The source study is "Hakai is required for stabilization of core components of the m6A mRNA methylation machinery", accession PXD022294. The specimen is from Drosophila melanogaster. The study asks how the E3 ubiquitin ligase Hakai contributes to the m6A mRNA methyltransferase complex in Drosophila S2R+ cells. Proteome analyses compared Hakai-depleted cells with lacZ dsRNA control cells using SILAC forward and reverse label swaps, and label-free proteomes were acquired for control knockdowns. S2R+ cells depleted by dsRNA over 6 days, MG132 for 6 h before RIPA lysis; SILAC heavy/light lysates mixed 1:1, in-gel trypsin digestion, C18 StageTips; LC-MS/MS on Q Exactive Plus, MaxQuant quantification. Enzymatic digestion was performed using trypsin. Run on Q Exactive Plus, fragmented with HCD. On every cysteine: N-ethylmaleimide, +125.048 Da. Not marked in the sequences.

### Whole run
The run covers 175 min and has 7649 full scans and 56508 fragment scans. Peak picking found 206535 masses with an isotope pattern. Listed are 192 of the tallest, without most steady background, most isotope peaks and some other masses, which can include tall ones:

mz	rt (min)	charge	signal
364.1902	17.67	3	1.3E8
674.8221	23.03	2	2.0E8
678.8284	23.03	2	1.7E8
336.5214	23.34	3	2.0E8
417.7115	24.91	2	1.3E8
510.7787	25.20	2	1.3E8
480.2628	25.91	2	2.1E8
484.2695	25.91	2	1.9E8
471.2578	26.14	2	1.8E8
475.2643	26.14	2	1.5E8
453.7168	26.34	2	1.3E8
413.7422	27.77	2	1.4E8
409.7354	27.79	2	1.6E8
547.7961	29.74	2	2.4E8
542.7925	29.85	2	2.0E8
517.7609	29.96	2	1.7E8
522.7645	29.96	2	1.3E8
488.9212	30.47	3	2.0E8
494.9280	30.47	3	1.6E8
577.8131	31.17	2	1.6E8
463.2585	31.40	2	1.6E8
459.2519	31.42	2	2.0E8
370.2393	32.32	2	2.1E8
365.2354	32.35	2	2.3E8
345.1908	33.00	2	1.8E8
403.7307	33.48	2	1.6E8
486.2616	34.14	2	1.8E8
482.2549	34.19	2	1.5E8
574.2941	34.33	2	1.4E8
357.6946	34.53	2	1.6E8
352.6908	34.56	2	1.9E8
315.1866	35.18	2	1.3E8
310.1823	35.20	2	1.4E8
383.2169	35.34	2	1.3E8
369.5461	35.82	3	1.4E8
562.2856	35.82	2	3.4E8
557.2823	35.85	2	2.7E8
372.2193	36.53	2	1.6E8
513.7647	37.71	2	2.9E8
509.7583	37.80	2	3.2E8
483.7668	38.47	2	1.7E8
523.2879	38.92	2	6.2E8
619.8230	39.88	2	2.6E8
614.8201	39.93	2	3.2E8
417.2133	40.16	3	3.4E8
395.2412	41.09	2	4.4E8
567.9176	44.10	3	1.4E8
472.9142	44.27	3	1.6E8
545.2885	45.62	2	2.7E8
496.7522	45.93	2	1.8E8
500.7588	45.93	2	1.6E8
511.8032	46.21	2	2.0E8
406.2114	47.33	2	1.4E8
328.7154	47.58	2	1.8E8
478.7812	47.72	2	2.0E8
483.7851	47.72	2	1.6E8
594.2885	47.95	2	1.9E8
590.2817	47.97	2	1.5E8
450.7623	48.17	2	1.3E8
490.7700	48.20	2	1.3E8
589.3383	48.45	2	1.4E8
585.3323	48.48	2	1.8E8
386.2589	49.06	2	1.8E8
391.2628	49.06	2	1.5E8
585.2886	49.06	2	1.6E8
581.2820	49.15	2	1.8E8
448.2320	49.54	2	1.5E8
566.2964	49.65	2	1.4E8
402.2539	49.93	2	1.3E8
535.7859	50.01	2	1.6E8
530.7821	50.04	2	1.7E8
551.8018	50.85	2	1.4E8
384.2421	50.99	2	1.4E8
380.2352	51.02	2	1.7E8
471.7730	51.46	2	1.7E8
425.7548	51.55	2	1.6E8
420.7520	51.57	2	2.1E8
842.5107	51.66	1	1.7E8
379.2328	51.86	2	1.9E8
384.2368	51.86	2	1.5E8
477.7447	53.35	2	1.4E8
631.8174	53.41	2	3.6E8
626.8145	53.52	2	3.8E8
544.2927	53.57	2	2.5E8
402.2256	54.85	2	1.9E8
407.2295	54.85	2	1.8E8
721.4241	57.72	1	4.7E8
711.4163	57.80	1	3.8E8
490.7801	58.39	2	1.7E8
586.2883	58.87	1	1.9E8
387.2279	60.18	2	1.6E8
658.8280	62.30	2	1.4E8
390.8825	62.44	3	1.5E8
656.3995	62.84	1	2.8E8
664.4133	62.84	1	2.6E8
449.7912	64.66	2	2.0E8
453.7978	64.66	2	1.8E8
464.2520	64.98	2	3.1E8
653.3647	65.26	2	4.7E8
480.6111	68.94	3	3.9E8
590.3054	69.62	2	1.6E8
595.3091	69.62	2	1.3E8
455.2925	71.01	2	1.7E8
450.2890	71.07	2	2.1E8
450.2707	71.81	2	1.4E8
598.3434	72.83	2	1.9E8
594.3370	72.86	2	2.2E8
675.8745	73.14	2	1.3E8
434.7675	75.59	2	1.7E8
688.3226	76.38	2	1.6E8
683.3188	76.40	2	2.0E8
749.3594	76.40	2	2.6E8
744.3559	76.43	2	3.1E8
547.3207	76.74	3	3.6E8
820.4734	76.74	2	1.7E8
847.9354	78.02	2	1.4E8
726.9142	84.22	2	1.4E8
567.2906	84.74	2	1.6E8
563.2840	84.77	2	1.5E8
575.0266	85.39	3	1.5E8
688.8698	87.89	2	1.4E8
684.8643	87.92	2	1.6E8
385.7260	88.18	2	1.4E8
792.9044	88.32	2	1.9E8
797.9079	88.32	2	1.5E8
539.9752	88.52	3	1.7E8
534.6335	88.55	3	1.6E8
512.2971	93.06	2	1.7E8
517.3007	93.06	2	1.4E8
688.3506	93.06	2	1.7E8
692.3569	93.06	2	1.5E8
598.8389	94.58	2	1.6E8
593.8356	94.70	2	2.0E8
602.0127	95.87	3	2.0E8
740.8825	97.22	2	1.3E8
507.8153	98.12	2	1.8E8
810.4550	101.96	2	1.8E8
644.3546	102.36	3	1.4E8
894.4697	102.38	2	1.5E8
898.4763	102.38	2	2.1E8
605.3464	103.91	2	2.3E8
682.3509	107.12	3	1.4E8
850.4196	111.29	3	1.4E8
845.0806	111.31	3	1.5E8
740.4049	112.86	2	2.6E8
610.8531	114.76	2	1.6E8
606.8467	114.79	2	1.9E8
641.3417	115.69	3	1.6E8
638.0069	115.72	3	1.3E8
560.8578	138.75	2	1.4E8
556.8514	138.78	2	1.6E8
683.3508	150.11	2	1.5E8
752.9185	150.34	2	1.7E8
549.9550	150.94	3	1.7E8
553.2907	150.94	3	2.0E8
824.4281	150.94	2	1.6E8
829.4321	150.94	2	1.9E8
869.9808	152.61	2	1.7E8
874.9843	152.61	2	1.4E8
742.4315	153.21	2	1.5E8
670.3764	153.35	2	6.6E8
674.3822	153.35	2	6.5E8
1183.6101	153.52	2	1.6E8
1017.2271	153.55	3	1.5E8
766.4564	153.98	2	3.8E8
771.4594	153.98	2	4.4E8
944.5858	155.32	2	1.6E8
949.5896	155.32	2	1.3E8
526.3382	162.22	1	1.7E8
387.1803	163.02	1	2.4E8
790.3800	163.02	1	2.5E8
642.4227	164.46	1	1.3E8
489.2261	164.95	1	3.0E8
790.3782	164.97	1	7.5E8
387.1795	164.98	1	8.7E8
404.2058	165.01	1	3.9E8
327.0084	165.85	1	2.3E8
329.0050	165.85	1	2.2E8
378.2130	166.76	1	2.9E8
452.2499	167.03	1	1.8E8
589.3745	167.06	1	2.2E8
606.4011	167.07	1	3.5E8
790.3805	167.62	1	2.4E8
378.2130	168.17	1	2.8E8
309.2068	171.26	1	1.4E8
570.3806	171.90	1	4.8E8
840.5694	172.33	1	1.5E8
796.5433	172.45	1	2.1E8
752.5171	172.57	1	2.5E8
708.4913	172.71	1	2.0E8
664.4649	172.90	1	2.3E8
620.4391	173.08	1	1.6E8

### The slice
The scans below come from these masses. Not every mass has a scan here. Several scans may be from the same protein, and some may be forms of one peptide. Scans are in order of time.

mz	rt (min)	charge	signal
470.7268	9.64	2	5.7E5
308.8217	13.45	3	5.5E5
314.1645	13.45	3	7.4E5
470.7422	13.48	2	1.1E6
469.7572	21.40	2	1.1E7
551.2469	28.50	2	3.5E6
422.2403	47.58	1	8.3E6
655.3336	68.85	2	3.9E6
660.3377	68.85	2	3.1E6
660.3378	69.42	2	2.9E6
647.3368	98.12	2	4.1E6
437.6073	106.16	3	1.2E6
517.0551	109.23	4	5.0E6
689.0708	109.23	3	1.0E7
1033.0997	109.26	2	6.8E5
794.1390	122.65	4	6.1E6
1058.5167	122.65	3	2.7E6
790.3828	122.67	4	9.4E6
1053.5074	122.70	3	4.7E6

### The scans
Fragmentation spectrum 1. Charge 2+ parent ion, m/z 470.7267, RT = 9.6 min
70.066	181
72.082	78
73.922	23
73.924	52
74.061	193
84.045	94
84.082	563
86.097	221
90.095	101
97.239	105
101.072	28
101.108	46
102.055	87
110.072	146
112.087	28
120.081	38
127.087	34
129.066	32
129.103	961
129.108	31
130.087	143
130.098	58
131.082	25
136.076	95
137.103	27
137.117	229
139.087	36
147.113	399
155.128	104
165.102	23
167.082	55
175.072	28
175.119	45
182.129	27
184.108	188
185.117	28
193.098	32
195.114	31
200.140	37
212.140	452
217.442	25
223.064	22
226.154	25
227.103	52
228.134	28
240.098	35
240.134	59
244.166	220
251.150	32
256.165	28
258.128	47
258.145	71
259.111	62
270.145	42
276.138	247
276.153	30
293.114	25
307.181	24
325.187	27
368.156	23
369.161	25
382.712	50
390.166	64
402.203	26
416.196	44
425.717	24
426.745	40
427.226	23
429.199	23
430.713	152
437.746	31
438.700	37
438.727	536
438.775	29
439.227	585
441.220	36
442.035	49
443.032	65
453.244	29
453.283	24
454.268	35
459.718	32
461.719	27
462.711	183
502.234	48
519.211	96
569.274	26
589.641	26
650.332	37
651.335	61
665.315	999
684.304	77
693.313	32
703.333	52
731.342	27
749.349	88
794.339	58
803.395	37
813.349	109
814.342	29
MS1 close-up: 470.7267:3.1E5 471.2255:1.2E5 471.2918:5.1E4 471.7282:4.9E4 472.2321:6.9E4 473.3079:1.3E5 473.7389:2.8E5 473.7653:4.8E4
Interpretation: M(+15.99)KPEYEK (50%); or anything else (50%)
Fragment matches: {"y1": 147.113, "y2": 276.153, "y5": 665.315, "b2": 276.138, "b4": 502.234, "b6": 794.339, "y1-H2O": 129.103, "y1-NH3": 130.087, "y2-H2O": 258.145, "b2-CH4SO": 212.140, "b2-H2O": 258.128, "b2-NH3": 259.111, "precursor-CH4SO++": 438.727, "precursor-H2O++": 461.719, "int PEY": 390.166, "int PEYE": 519.211, "immonium P": 70.066, "immonium E-H2O": 84.045, "immonium K-NH3": 84.082, "immonium K": 101.108, "immonium E": 102.055, "immonium Y": 136.076, "precursor-CH4SO++ M+1": 439.227}

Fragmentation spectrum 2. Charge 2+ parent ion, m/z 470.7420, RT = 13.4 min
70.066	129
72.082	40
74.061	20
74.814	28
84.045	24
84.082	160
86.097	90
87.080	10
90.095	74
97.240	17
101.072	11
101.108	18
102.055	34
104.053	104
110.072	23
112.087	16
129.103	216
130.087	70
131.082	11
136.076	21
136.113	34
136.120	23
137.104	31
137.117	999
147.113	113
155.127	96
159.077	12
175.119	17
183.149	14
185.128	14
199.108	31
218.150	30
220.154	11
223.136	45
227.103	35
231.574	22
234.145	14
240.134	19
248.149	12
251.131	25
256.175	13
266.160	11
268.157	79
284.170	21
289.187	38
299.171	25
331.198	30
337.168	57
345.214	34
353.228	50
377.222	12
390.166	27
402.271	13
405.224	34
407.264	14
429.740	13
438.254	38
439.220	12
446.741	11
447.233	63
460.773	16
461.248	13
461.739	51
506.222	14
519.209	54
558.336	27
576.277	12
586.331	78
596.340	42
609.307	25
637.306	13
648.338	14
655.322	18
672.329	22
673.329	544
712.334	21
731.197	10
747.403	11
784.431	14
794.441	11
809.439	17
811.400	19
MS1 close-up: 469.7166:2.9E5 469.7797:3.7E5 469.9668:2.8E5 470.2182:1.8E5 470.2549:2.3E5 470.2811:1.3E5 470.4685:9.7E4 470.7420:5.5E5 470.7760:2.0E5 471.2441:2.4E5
Interpretation: MK(+8.01)PEYEK(+8.01) (99%)
Fragment matches: {"y1": 155.127, "y2": 284.170, "y3": 447.233, "y4": 576.277, "y5": 673.329, "y5++": 337.168, "y6": 809.439, "y6++": 405.224, "b2": 268.157, "y1-H2O": 137.117, "y2-H2O": 266.160, "y5-H2O": 655.322, "b2-NH3": 251.131, "precursor-H2O++": 461.739, "int PEY": 390.166, "int PEYE": 519.209, "immonium P": 70.066, "immonium E-H2O": 84.045, "immonium E": 102.055, "immonium M": 104.053, "immonium Y": 136.076}

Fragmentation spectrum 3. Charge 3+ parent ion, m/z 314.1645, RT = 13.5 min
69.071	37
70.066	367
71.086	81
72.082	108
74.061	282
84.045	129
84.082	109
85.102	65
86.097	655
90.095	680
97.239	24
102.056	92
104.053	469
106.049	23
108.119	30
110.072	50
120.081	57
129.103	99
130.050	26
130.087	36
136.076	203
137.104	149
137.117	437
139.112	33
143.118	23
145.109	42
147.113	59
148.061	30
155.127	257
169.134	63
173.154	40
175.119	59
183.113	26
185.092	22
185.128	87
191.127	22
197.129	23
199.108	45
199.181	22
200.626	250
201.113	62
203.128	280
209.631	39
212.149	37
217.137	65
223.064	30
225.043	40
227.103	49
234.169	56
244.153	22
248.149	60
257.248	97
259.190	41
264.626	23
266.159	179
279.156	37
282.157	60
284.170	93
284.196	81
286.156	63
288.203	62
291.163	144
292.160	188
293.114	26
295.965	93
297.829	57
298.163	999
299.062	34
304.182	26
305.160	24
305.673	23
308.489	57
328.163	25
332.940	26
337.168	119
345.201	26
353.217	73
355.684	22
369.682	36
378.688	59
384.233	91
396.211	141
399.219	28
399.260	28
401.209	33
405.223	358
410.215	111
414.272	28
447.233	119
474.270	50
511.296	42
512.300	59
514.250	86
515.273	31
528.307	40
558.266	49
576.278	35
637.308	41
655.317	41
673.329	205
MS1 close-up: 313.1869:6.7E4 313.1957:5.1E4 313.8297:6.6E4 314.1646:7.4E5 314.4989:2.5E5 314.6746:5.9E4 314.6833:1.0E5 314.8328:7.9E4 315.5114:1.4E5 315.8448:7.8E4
Same neutral mass as scan 2, at another charge and at about the same time. The peaks in common include that scan's y1, y2, y3, y4, y5, y5++ and y6++.
Interpretation: MK(+8.01)PEYEK(+8.01) (99%)
Fragment matches: {"y1": 155.127, "y2": 284.170, "y3": 447.233, "y4": 576.278, "y5": 673.329, "y5++": 337.168, "y6++": 405.223, "y1-H2O": 137.117, "y2-H2O": 266.159, "y4-H2O": 558.266, "y5-H2O": 655.317, "y5-H2O++": 328.163, "precursor-NH3+++": 308.489, "immonium P": 70.066, "immonium E-H2O": 84.045, "immonium E": 102.056, "immonium M": 104.053, "immonium Y": 136.076}

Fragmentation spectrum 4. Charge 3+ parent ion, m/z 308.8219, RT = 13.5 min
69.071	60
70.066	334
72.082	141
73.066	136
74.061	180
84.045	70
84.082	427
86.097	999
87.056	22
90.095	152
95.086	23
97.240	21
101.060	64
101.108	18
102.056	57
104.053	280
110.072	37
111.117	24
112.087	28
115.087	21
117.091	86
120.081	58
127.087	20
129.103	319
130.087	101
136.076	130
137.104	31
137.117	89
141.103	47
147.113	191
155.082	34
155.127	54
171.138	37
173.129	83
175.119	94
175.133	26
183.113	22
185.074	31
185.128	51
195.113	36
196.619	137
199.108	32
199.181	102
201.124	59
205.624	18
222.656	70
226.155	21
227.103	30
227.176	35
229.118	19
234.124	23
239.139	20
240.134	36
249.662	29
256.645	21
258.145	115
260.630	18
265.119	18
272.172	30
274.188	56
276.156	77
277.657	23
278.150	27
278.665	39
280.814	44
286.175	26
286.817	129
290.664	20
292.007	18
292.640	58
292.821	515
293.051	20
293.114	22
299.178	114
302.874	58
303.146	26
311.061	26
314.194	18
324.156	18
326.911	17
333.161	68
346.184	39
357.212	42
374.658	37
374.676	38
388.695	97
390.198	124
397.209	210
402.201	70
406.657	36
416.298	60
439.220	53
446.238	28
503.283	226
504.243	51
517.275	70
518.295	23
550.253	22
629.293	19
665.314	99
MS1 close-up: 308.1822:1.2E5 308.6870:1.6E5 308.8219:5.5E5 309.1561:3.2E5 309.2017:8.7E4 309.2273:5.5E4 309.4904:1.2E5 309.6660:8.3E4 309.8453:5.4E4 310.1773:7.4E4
Interpretation: MKPEYEK (80%); or anything else (20%)
Fragment matches: {"y1": 147.113, "y1++": 74.061, "y2": 276.156, "y3": 439.220, "y5": 665.314, "y5++": 333.161, "y6++": 397.209, "y1-H2O": 129.103, "y1-NH3": 130.087, "y2-H2O": 258.145, "y4-H2O": 550.253, "y5-H2O++": 324.156, "y6-NH3++": 388.695, "precursor-NH3+++": 303.146, "immonium P": 70.066, "immonium E-H2O": 84.045, "immonium K-NH3": 84.082, "immonium K": 101.108, "immonium E": 102.056, "immonium M": 104.053, "immonium Y": 136.076}

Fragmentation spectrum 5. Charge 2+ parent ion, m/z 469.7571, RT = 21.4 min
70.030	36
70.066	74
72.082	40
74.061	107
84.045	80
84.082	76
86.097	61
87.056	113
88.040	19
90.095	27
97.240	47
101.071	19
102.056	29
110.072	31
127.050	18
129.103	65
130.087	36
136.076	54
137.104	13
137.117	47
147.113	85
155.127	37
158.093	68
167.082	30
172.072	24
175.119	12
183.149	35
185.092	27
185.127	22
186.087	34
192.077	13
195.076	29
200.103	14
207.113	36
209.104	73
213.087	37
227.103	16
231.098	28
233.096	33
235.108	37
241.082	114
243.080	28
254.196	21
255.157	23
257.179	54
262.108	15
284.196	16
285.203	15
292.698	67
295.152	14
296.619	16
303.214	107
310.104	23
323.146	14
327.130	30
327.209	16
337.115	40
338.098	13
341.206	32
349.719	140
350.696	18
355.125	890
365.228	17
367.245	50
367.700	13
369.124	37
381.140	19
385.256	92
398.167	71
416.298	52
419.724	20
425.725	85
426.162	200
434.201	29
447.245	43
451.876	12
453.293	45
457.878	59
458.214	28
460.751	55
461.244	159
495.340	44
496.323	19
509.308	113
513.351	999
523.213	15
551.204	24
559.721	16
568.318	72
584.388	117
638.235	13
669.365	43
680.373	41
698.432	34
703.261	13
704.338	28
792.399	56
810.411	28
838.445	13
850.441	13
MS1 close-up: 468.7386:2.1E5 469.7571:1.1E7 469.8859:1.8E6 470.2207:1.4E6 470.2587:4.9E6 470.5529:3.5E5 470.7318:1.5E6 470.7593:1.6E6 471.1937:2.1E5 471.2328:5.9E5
Interpretation: (-17.03)-QENAPIRK (99%)
Fragment matches: {"y1": 147.113, "y2": 303.214, "y3": 416.298, "y4": 513.351, "y4++": 257.179, "y5": 584.388, "y5++": 292.698, "y6": 698.432, "y6++": 349.719, "b2": 241.082, "b3": 355.125, "b4": 426.162, "b5": 523.213, "b7": 792.399, "y1-H2O": 129.103, "y1-NH3": 130.087, "y2-H2O": 285.203, "y4-H2O": 495.340, "y4-NH3": 496.323, "y6-NH3++": 341.206, "b3-H2O": 337.115, "b3-NH3": 338.098, "a1": 84.045, "a2": 213.087, "a3": 327.130, "a4": 398.167, "precursor-H2O++": 460.751, "precursor-NH3++": 461.244, "int NA-CO": 158.093, "int NA": 186.087, "int PIR": 367.245, "immonium P": 70.066, "immonium K-NH3": 84.082, "immonium L/I": 86.097, "immonium N": 87.056, "immonium Q": 101.071, "immonium E": 102.056}

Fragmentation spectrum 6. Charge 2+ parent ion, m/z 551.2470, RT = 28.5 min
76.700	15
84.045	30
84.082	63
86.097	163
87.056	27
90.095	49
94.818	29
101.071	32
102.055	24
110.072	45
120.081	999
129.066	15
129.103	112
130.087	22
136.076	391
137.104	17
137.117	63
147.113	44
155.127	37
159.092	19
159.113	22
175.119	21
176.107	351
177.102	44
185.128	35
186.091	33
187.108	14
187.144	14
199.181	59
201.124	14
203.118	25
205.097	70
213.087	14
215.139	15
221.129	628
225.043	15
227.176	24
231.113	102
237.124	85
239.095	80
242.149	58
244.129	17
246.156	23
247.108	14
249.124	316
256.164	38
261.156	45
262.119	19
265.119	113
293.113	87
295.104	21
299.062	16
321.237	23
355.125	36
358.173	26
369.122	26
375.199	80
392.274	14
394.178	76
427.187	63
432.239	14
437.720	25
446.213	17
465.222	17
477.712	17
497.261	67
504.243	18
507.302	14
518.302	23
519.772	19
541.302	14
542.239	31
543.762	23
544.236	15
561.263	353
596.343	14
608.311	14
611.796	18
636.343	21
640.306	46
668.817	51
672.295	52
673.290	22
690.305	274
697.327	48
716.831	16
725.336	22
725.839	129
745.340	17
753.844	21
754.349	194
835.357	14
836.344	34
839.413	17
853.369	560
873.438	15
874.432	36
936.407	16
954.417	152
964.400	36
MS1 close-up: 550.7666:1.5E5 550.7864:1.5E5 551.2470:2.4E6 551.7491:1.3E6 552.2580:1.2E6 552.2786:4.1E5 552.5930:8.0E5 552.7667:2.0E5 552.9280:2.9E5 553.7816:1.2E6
Interpretation: FTYEGENNK (99%)
Fragment matches: {"y1": 147.113, "y2": 261.156, "y3": 375.199, "y4": 504.243, "y5": 561.263, "y6": 690.305, "y7": 853.369, "y7++": 427.187, "y8": 954.417, "y8++": 477.712, "b2": 249.124, "y1-H2O": 129.103, "y1-NH3": 130.087, "y2-NH3": 244.129, "y3-NH3": 358.173, "y5-NH3": 544.236, "y6-H2O": 672.295, "y7-H2O": 835.357, "y7-NH3": 836.344, "y8-H2O": 936.407, "b2-H2O": 231.113, "b3-H2O": 394.178, "a2": 221.129, "precursor-H2O++": 542.239, "int TY-CO": 237.124, "int TY-H2O": 247.108, "int TY": 265.119, "int YE": 293.113, "immonium E-H2O": 84.045, "immonium K-NH3": 84.082, "immonium N": 87.056, "immonium E": 102.055, "immonium F": 120.081, "immonium Y": 136.076}

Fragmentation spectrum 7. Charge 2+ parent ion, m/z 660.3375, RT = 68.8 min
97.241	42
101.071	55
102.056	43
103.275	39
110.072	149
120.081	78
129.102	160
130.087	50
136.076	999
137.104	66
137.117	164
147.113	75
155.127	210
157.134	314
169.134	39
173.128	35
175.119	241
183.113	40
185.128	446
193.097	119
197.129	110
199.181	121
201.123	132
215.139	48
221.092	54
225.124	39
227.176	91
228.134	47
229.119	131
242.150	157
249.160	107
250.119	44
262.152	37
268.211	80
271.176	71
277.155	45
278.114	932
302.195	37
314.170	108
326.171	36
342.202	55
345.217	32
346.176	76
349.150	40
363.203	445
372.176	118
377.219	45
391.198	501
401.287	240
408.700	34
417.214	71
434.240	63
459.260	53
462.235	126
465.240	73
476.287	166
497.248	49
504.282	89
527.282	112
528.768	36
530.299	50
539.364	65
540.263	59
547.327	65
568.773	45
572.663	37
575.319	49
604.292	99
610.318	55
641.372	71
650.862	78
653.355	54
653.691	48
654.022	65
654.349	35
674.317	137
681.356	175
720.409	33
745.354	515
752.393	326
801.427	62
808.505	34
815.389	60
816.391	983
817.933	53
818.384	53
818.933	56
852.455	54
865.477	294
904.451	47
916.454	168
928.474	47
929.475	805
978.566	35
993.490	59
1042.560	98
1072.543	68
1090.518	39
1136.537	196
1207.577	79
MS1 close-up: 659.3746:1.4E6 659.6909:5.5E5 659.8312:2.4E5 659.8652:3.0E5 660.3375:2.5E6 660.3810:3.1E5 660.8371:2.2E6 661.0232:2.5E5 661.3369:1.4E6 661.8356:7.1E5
Interpretation: GGYILAAM(+15.99)NVER(+10.01) (99%)
Fragment matches: {"y1": 185.128, "y2": 314.170, "y4": 527.282, "y5": 674.317, "y6": 745.354, "y7": 816.391, "y7++": 408.700, "y8": 929.475, "y8++": 465.240, "y9": 1042.560, "b3": 278.114, "b4": 391.198, "b5": 504.282, "b6": 575.319, "y5-CH4SO": 610.318, "y6-CH4SO": 681.356, "y7-CH4SO": 752.393, "y8-CH4SO": 865.477, "y9-CH4SO": 978.566, "a3": 250.119, "a4": 363.203, "a5": 476.287, "a6": 547.327, "int GY-CO": 193.097, "int IL-CO": 199.181, "int VE-CO": 201.123, "int GY": 221.092, "int IL": 227.176, "int VE": 229.119, "int YI-CO": 249.160, "int YI": 277.155, "immonium E": 102.056, "immonium Y": 136.076}

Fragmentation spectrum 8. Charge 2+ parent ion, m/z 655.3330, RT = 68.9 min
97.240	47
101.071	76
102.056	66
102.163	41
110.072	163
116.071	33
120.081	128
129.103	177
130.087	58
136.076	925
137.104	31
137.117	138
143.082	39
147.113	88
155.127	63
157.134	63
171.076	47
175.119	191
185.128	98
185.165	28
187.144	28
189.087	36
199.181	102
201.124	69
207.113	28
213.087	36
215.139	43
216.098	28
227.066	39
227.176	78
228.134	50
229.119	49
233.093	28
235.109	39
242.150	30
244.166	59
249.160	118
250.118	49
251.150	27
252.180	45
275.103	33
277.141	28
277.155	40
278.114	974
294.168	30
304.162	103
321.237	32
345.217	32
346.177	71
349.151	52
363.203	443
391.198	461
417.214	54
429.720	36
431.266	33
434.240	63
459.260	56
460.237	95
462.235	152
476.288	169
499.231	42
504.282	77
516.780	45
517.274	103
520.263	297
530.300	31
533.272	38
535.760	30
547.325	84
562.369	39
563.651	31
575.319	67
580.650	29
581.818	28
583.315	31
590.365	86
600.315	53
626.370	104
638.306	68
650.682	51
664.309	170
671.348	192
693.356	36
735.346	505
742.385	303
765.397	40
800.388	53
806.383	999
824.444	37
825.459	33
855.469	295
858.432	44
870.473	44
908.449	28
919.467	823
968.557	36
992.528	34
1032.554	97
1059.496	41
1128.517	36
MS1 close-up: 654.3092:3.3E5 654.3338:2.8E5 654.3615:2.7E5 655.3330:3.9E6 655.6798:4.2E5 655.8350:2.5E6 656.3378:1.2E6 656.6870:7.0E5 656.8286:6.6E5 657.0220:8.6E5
Relative to scan 7, the neutral mass is about 10.01 Da lighter. The peaks in common include scan 7's b3, b4, b5 and b6. Moved by the same mass: scan 7's y1 to 175.119, y2 to 304.162, y4 to 517.274, y5 to 664.309, y6 to 735.346.
Interpretation: GGYILAAM(+15.99)NVER (99%)
Fragment matches: {"y1": 175.119, "y2": 304.162, "y4": 517.274, "y5": 664.309, "y6": 735.346, "y7": 806.383, "y8": 919.467, "y8++": 460.237, "y9": 1032.554, "y9++": 516.780, "b3": 278.114, "b4": 391.198, "b5": 504.282, "b6": 575.319, "y5-CH4SO": 600.315, "y6-CH4SO": 671.348, "y7-CH4SO": 742.385, "y8-CH4SO": 855.469, "y9-CH4SO": 968.557, "a3": 250.118, "a4": 363.203, "a5": 476.288, "a6": 547.325, "int AA": 143.082, "int LA-CO": 157.134, "int LA": 185.128, "int IL-CO": 199.181, "int VE-CO": 201.124, "int IL": 227.176, "int VE": 229.119, "int YI-CO": 249.160, "int YI": 277.155, "immonium E": 102.056, "immonium Y": 136.076}

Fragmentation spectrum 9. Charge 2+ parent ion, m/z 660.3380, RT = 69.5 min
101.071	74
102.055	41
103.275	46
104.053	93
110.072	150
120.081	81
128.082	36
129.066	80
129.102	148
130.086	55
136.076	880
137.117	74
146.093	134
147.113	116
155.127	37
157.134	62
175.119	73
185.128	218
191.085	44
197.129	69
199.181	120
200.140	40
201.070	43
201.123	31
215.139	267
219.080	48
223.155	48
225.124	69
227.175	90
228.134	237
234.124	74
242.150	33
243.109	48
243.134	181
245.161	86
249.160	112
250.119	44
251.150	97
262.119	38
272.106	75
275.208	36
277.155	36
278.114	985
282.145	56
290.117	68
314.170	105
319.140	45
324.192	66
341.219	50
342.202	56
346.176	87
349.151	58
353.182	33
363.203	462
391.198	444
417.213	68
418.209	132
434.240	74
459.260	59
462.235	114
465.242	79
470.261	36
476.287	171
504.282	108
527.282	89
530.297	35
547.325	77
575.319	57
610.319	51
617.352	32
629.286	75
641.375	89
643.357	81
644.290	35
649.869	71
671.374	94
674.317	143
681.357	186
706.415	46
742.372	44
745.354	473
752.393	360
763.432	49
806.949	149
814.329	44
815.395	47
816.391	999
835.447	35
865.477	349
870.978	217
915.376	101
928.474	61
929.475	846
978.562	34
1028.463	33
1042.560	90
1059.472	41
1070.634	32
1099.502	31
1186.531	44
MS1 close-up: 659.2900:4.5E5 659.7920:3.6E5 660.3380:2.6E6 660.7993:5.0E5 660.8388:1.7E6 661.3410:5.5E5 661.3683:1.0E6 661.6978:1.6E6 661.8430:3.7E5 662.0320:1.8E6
Same precursor as scan 7. The peaks in common include that scan's y2, y4, y5, y6, y7, y8, y8++ and y9.
Interpretation: GGYILAAM(+15.99)NVER(+10.01) (99%)
Fragment matches: {"y1": 185.128, "y2": 314.170, "y4": 527.282, "y5": 674.317, "y6": 745.354, "y7": 816.391, "y8": 929.475, "y8++": 465.242, "y9": 1042.560, "b3": 278.114, "b4": 391.198, "b5": 504.282, "b6": 575.319, "y5-CH4SO": 610.319, "y6-CH4SO": 681.357, "y7-CH4SO": 752.393, "y8-CH4SO": 865.477, "y9-CH4SO": 978.562, "a3": 250.119, "a4": 363.203, "a5": 476.287, "a6": 547.325, "int AM(+15.99)-CO": 191.085, "int IL-CO": 199.181, "int AM(+15.99)": 219.080, "int IL": 227.175, "int YI-CO": 249.160, "int YI": 277.155, "int AAM(+15.99)": 290.117, "immonium E": 102.055, "immonium M": 104.053, "immonium Y": 136.076}

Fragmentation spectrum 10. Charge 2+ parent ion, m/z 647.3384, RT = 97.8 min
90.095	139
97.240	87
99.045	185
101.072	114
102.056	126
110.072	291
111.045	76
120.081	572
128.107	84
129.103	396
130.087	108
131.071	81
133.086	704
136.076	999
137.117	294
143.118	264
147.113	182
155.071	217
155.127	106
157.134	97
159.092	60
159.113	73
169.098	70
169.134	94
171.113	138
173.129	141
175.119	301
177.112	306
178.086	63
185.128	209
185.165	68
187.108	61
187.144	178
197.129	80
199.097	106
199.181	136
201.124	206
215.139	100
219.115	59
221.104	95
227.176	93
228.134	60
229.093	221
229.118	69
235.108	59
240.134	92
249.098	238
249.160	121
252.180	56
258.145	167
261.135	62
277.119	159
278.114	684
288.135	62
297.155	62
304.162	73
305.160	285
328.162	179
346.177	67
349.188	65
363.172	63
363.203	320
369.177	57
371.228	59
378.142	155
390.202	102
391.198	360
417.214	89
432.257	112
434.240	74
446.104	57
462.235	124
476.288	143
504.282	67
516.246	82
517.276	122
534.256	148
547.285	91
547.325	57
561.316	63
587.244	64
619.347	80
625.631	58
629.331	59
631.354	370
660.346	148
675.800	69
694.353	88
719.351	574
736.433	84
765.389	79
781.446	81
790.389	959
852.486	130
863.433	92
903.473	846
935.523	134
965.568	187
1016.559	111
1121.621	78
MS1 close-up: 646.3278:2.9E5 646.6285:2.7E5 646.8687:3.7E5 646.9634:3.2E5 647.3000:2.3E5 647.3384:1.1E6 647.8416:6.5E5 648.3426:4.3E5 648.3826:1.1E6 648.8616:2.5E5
Compared with scan 8, the neutral mass is about 15.99 Da lighter. Recurring here: that scan's b3, b4, b5, y1, y2 and y4. Shifted by that mass: scan 8's y6 to 719.351, y7 to 790.389, y8 to 903.473, y9 to 1016.559.
Interpretation: GGYILAAMNVER (99%)
Fragment matches: {"y1": 175.119, "y2": 304.162, "y4": 517.276, "y6": 719.351, "y7": 790.389, "y8": 903.473, "y9": 1016.559, "b3": 278.114, "b4": 391.198, "b5": 504.282, "a4": 363.203, "a5": 476.288, "immonium E": 102.056, "immonium Y": 136.076}
Probable co-eluting peptide: NNVLALYVTSAK (2+, m/z 646.87): y1 147.113, b2 229.093, b3 328.162, y7 781.446, y8 852.486, y9 965.568

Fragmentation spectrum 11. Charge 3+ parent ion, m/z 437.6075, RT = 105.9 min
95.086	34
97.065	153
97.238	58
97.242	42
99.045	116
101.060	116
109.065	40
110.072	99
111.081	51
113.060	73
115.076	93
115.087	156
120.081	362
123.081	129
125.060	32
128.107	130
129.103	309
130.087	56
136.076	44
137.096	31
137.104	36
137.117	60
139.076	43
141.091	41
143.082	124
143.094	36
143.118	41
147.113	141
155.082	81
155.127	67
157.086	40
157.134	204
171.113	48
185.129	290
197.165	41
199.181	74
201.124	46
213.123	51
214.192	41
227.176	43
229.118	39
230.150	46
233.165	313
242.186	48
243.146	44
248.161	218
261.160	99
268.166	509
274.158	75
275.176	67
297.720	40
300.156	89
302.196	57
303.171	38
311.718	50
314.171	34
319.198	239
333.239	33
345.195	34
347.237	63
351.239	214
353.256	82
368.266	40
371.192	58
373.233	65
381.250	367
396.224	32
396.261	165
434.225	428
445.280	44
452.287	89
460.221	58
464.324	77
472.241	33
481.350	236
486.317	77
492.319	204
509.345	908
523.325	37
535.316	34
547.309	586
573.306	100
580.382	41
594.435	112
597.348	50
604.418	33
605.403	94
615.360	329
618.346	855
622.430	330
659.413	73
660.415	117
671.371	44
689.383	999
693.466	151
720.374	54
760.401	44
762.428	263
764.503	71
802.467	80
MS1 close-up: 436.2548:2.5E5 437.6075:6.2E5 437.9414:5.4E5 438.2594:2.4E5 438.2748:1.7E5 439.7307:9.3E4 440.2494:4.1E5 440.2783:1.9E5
Interpretation: KIPGLLAALDATK (99%)
Fragment matches: {"y1": 147.113, "y2": 248.161, "y3": 319.198, "y4": 434.225, "y5": 547.309, "y5++": 274.158, "y6": 618.346, "y7": 689.383, "y7++": 345.195, "y8": 802.467, "y11++": 535.316, "b2": 242.186, "b4": 396.261, "b5": 509.345, "b6": 622.430, "b6++": 311.718, "b7": 693.466, "b7++": 347.237, "b8": 764.503, "y1-H2O": 129.103, "y1-NH3": 130.087, "y2-H2O": 230.150, "y7-H2O": 671.371, "b5-NH3": 492.319, "b6-H2O": 604.418, "b6-NH3": 605.403, "b11-H2O++": 523.325, "a2": 214.192, "a4": 368.266, "a5": 481.350, "a6": 594.435, "int AA-CO": 115.087, "int AA": 143.082, "int GL-CO": 143.118, "int PG": 155.082, "int LA-CO": 157.134, "int GL": 171.113, "int LA": 185.129, "int LL-CO": 199.181, "int LD-CO": 201.124, "int LL": 227.176, "int LD": 229.118, "int IPG": 268.166, "int ALD": 300.156, "int AALD": 371.192, "int IPGL": 381.250, "int PGLLA": 452.287}

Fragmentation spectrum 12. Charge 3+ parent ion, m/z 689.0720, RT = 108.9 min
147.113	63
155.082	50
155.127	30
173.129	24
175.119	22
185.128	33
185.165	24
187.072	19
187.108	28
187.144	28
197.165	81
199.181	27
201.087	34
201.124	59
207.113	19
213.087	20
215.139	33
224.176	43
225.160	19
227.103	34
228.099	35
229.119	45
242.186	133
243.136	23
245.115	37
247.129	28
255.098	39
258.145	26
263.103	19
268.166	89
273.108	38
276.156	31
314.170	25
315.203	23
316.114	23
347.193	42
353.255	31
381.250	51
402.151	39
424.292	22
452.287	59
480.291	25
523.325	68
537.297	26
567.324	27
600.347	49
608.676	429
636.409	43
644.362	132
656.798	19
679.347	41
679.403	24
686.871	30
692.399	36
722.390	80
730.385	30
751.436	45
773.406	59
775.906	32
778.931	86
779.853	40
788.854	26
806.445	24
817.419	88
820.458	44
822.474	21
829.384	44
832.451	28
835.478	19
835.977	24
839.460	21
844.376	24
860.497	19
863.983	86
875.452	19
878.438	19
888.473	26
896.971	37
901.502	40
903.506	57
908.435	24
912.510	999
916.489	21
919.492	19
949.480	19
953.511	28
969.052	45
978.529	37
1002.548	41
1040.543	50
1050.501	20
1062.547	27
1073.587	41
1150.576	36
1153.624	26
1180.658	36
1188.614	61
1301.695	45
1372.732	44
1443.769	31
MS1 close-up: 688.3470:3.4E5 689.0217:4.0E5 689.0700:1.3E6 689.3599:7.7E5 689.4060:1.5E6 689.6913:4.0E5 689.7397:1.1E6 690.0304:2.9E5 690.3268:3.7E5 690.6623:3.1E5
Relative to scan 11, the neutral mass is about 754.39 Da heavier. The peaks in common include that scan's b2 and y1. Moved by the same mass: that scan's y2 to 1002.548 (y9 here), y3 to 1073.587 (y10 here), y4 to 1188.614 (y11 here), y5 to 1301.695 (y12 here), y6 to 1372.732 (y13 here).
Interpretation: KIPGLLAALDATKEPSIAEK (99%)
Fragment matches: {"y1": 147.113, "y2": 276.156, "y3": 347.193, "y6": 644.362, "y7": 773.406, "y8": 901.502, "y9": 1002.548, "y10": 1073.587, "y10++": 537.297, "y11": 1188.614, "y12": 1301.695, "y13": 1372.732, "y13++": 686.871, "y14": 1443.769, "y14++": 722.390, "y15++": 778.931, "y16++": 835.478, "y17++": 863.983, "y18++": 912.510, "y18+++": 608.676, "y19++": 969.052, "b2": 242.186, "y2-H2O": 258.145, "y6-NH3++": 314.170, "y18-H2O++": 903.506, "b2-H2O": 224.176, "b2-NH3": 225.160, "b11-H2O++": 523.325, "b15-NH3++": 751.436, "int PG": 155.082, "int SI-CO": 173.129, "int LA": 185.128, "int DA": 187.072, "int AE": 201.087, "int SI": 201.124, "int EP": 227.103, "int LD": 229.119, "int IPG": 268.166, "int IPGL": 381.250, "int PGLLA": 452.287, "y16++ M+1": 835.977}

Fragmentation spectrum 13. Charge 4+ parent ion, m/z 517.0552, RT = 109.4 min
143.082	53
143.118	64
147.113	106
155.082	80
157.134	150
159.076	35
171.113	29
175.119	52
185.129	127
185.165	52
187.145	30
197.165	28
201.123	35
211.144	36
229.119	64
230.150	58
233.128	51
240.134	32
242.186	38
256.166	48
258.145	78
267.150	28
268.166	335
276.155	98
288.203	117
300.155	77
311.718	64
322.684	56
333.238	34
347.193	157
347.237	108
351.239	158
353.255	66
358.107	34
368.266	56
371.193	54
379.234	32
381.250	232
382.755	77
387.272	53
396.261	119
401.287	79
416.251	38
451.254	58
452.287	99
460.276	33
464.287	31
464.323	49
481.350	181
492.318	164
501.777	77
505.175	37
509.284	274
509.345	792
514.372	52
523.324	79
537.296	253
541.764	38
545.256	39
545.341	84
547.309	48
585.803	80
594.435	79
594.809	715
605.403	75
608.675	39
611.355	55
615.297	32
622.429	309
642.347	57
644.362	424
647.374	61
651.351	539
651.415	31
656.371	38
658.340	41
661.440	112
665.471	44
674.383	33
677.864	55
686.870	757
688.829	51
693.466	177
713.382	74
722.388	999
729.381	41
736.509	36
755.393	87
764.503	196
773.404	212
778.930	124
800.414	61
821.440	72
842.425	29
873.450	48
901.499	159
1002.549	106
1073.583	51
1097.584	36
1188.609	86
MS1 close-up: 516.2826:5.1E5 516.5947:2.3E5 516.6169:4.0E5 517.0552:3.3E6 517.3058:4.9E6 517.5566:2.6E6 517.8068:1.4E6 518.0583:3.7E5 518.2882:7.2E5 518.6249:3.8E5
The same neutral mass as scan 12, in a different charge state and at about the same time. Shared peaks include scan 12's y9, y10, y10++, y11, y13++, y14++, y15++ and y18+++.
Interpretation: KIPGLLAALDATKEPSIAEK (99%)
Fragment matches: {"y1": 147.113, "y2": 276.155, "y3": 347.193, "y4": 460.276, "y5": 547.309, "y6": 644.362, "y6++": 322.684, "y7": 773.404, "y8": 901.499, "y8++": 451.254, "y9": 1002.549, "y9++": 501.777, "y10": 1073.583, "y10++": 537.296, "y11": 1188.609, "y11++": 594.809, "y12++": 651.351, "y13++": 686.870, "y14++": 722.388, "y15++": 778.930, "y18+++": 608.675, "b2": 242.186, "b4": 396.261, "b5": 509.345, "b6": 622.429, "b6++": 311.718, "b7": 693.466, "b7++": 347.237, "b8": 764.503, "b8++": 382.755, "y2-H2O": 258.145, "y7-H2O": 755.393, "y11-H2O++": 585.803, "y12-H2O++": 642.347, "y13-H2O++": 677.864, "y14-H2O++": 713.382, "b4-NH3": 379.234, "b5-NH3": 492.318, "b6-NH3": 605.403, "b11-H2O++": 523.324, "a4": 368.266, "a5": 481.350, "a6": 594.435, "a7": 665.471, "a8": 736.509, "int AA": 143.082, "int GL-CO": 143.118, "int PG": 155.082, "int LA-CO": 157.134, "int GL": 171.113, "int LA": 185.129, "int SI": 201.123, "int IP": 211.144, "int LD": 229.119, "int TK": 230.150, "int LAA": 256.166, "int IPG": 268.166, "int ALD": 300.155, "int AALD": 371.193, "int IPGL": 381.250, "int PGLLA": 452.287}

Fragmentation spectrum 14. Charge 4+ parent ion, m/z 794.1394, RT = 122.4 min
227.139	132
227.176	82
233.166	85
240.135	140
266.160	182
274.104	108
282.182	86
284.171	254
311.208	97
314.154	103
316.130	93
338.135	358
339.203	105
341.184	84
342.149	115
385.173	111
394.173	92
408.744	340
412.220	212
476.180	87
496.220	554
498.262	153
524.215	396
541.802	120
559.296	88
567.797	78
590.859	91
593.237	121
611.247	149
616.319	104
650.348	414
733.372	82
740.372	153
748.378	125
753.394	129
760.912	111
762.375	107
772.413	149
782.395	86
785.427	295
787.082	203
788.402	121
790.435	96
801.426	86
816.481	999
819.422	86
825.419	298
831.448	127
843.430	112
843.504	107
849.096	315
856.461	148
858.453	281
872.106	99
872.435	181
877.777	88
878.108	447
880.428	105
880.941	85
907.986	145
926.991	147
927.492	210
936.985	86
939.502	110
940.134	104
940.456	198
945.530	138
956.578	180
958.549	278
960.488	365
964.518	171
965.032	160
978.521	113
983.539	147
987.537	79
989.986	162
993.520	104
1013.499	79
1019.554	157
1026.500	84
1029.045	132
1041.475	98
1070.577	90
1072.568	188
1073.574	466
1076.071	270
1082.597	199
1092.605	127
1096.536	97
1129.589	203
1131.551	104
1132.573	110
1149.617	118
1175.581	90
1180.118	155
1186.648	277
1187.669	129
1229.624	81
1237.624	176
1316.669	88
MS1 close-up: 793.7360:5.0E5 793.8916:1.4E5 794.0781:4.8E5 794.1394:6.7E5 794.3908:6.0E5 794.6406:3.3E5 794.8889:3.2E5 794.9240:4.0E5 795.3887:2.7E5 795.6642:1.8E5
Interpretation: EPEWSADTNSEIVHLTSQGFEPALK(+8.01)DEK(+8.01) (99%)
Fragment matches: {"y2": 284.171, "y7": 816.481, "y7++": 408.744, "y8": 945.530, "y9": 1092.605, "y10": 1149.617, "y13++": 733.372, "y15++": 858.453, "y16++": 907.986, "y17++": 964.518, "y18++": 1029.045, "y19++": 1072.568, "y20++": 1129.589, "y20+++": 753.394, "y21++": 1180.118, "y21+++": 787.082, "y22++": 1237.624, "y22+++": 825.419, "y23+++": 849.096, "y24++": 1316.669, "y24+++": 878.108, "y25+++": 940.134, "b19++": 1041.475, "y2-H2O": 266.160, "b3-H2O": 338.135, "b4-H2O": 524.215, "b5-H2O": 611.247, "int SAD": 274.104, "int PAL": 282.182}

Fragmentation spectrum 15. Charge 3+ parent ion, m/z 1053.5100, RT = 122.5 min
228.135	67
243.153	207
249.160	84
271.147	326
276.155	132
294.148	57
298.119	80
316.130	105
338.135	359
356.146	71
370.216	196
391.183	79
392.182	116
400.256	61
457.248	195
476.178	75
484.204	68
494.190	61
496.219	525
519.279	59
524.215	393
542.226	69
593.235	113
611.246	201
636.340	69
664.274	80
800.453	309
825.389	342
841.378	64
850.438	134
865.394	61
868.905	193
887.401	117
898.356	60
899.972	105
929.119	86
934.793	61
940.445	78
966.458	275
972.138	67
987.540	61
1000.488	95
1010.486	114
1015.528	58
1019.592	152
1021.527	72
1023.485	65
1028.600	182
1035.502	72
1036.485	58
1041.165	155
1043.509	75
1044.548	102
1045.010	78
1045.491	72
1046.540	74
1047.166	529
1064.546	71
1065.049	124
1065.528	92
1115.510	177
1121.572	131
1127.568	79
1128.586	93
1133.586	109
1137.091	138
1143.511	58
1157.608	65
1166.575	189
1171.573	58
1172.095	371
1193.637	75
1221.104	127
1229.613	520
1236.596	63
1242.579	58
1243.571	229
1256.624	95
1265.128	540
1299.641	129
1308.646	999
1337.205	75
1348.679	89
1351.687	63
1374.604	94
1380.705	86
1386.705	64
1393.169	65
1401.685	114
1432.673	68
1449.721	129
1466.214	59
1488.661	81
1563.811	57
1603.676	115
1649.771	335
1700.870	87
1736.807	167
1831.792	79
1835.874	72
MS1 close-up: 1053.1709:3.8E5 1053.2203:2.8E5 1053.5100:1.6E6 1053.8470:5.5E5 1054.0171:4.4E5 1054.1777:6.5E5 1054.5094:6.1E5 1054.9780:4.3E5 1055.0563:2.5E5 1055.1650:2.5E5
Interpretation: EPEWSADTNSEIVHLTSQGFEPALKDEK as its M+1 isotope (99%)
Fragment matches: {"y2": 276.155, "y3": 391.183, "y4": 519.279, "y7": 800.453, "y10": 1133.586, "y12": 1348.679, "y13": 1449.721, "y15++": 850.438, "y16++": 899.972, "y19++": 1064.546, "y20++": 1121.572, "y21++": 1172.095, "y22++": 1229.613, "y23++": 1265.128, "y24++": 1308.646, "y25++": 1401.685, "y25+++": 934.793, "y26++": 1466.214, "b3": 356.146, "b4": 542.226, "y22-NH3++": 1221.104, "y23-NH3++": 1256.624, "y24-H2O++": 1299.641, "y25-NH3++": 1393.169, "b3-H2O": 338.135, "b4-H2O": 524.215, "b5-H2O": 611.246, "b8-H2O": 898.356, "precursor-H2O+++": 1047.166, "int EW-H2O": 298.119, "int EW": 316.130, "y19++ M+1": 1065.049}

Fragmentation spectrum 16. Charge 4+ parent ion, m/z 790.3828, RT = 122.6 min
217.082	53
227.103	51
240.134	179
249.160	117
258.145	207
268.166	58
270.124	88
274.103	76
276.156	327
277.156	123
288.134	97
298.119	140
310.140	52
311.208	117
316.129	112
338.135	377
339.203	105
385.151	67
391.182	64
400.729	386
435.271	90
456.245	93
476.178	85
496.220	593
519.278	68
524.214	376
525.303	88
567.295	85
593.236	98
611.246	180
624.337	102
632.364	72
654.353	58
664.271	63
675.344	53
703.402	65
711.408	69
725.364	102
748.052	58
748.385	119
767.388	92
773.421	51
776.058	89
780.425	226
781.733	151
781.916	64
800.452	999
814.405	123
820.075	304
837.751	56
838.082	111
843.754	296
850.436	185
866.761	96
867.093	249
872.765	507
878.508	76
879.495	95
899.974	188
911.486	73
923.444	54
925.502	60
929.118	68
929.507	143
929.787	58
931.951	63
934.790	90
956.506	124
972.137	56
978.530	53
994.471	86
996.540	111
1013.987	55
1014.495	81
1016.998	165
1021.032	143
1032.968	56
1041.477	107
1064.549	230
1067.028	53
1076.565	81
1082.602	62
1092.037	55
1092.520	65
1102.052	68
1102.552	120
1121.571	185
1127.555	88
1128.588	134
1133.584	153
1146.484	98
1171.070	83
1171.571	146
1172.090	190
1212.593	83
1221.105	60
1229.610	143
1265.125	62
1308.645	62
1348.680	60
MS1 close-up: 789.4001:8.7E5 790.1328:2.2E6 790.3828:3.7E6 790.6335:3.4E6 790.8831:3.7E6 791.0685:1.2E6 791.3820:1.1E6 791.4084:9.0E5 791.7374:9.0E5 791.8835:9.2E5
Interpretation: EPEWSADTNSEIVHLTSQGFEPALKDEK as its M+1 isotope (99%)
Fragment matches: {"y2": 276.156, "y3": 391.182, "y4": 519.278, "y5": 632.364, "y6": 703.402, "y7": 800.452, "y7++": 400.729, "y9": 1076.565, "y10": 1133.584, "y10++": 567.295, "y12": 1348.680, "y13++": 725.364, "y15++": 850.436, "y16++": 899.974, "y17++": 956.506, "y18++": 1021.032, "y19++": 1064.549, "y20++": 1121.571, "y20+++": 748.052, "y21++": 1172.090, "y21+++": 781.733, "y22++": 1229.610, "y22+++": 820.075, "y23++": 1265.125, "y23+++": 843.754, "y24++": 1308.645, "y24+++": 872.765, "y25+++": 934.790, "b2": 227.103, "b19++": 1041.477, "y2-H2O": 258.145, "y8-H2O": 911.486, "y8-H2O++": 456.245, "y22-NH3++": 1221.105, "b3-H2O": 338.135, "b4-H2O": 524.214, "b5-H2O": 611.246, "b19-NH3++": 1032.968, "int DT": 217.082, "int SAD": 274.103, "int EW-CO": 288.134, "int EW-H2O": 298.119, "int EW": 316.129, "int PALKD": 525.303, "y20+++ M+1": 748.385}

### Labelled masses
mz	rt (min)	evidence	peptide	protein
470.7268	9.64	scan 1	M(+15.99)KPEYEK (only a guess)	SD08104p (Q960C0), if the peptide is right
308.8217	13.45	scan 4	MKPEYEK (uncertain)	SD08104p (Q960C0), if the peptide is right
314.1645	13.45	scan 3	MK(+8.01)PEYEK(+8.01)	SD08104p (Q960C0)
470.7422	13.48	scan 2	MK(+8.01)PEYEK(+8.01)	SD08104p (Q960C0)
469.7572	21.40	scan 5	(-17.03)-QENAPIRK	SD08104p (Q960C0)
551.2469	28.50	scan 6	FTYEGENNK	SD08104p (Q960C0)
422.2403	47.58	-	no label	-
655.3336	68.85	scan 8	GGYILAAM(+15.99)NVER	SD08104p (Q960C0)
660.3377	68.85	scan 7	GGYILAAM(+15.99)NVER(+10.01)	SD08104p (Q960C0)
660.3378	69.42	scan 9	GGYILAAM(+15.99)NVER(+10.01)	SD08104p (Q960C0)
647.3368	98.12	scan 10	GGYILAAMNVER	SD08104p (Q960C0)
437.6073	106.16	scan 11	KIPGLLAALDATK	SD08104p (Q960C0)
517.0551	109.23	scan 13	KIPGLLAALDATKEPSIAEK	SD08104p (Q960C0)
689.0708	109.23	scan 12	KIPGLLAALDATKEPSIAEK	SD08104p (Q960C0)
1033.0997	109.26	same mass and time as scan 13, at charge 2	KIPGLLAALDATKEPSIAEK	SD08104p (Q960C0)
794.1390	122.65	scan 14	EPEWSADTNSEIVHLTSQGFEPALK(+8.01)DEK(+8.01)	SD08104p (Q960C0)
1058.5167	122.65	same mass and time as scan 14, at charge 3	EPEWSADTNSEIVHLTSQGFEPALK(+8.01)DEK(+8.01)	SD08104p (Q960C0)
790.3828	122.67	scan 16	EPEWSADTNSEIVHLTSQGFEPALKDEK as its M+1 isotope	SD08104p (Q960C0)
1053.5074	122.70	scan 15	EPEWSADTNSEIVHLTSQGFEPALKDEK as its M+1 isotope	SD08104p (Q960C0)

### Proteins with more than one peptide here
- Scans 2, 3, 5, 6, 7, 8, 9, 10, 11, 12, 13, 14, 15 and 16: 7 peptides of SD08104p (CG9302, Q960C0). These scans cover residues 195-214, 234-242, 262-289, 306-312 and 321-340 of its 510 residues. Scans 1 and 4 may belong here too.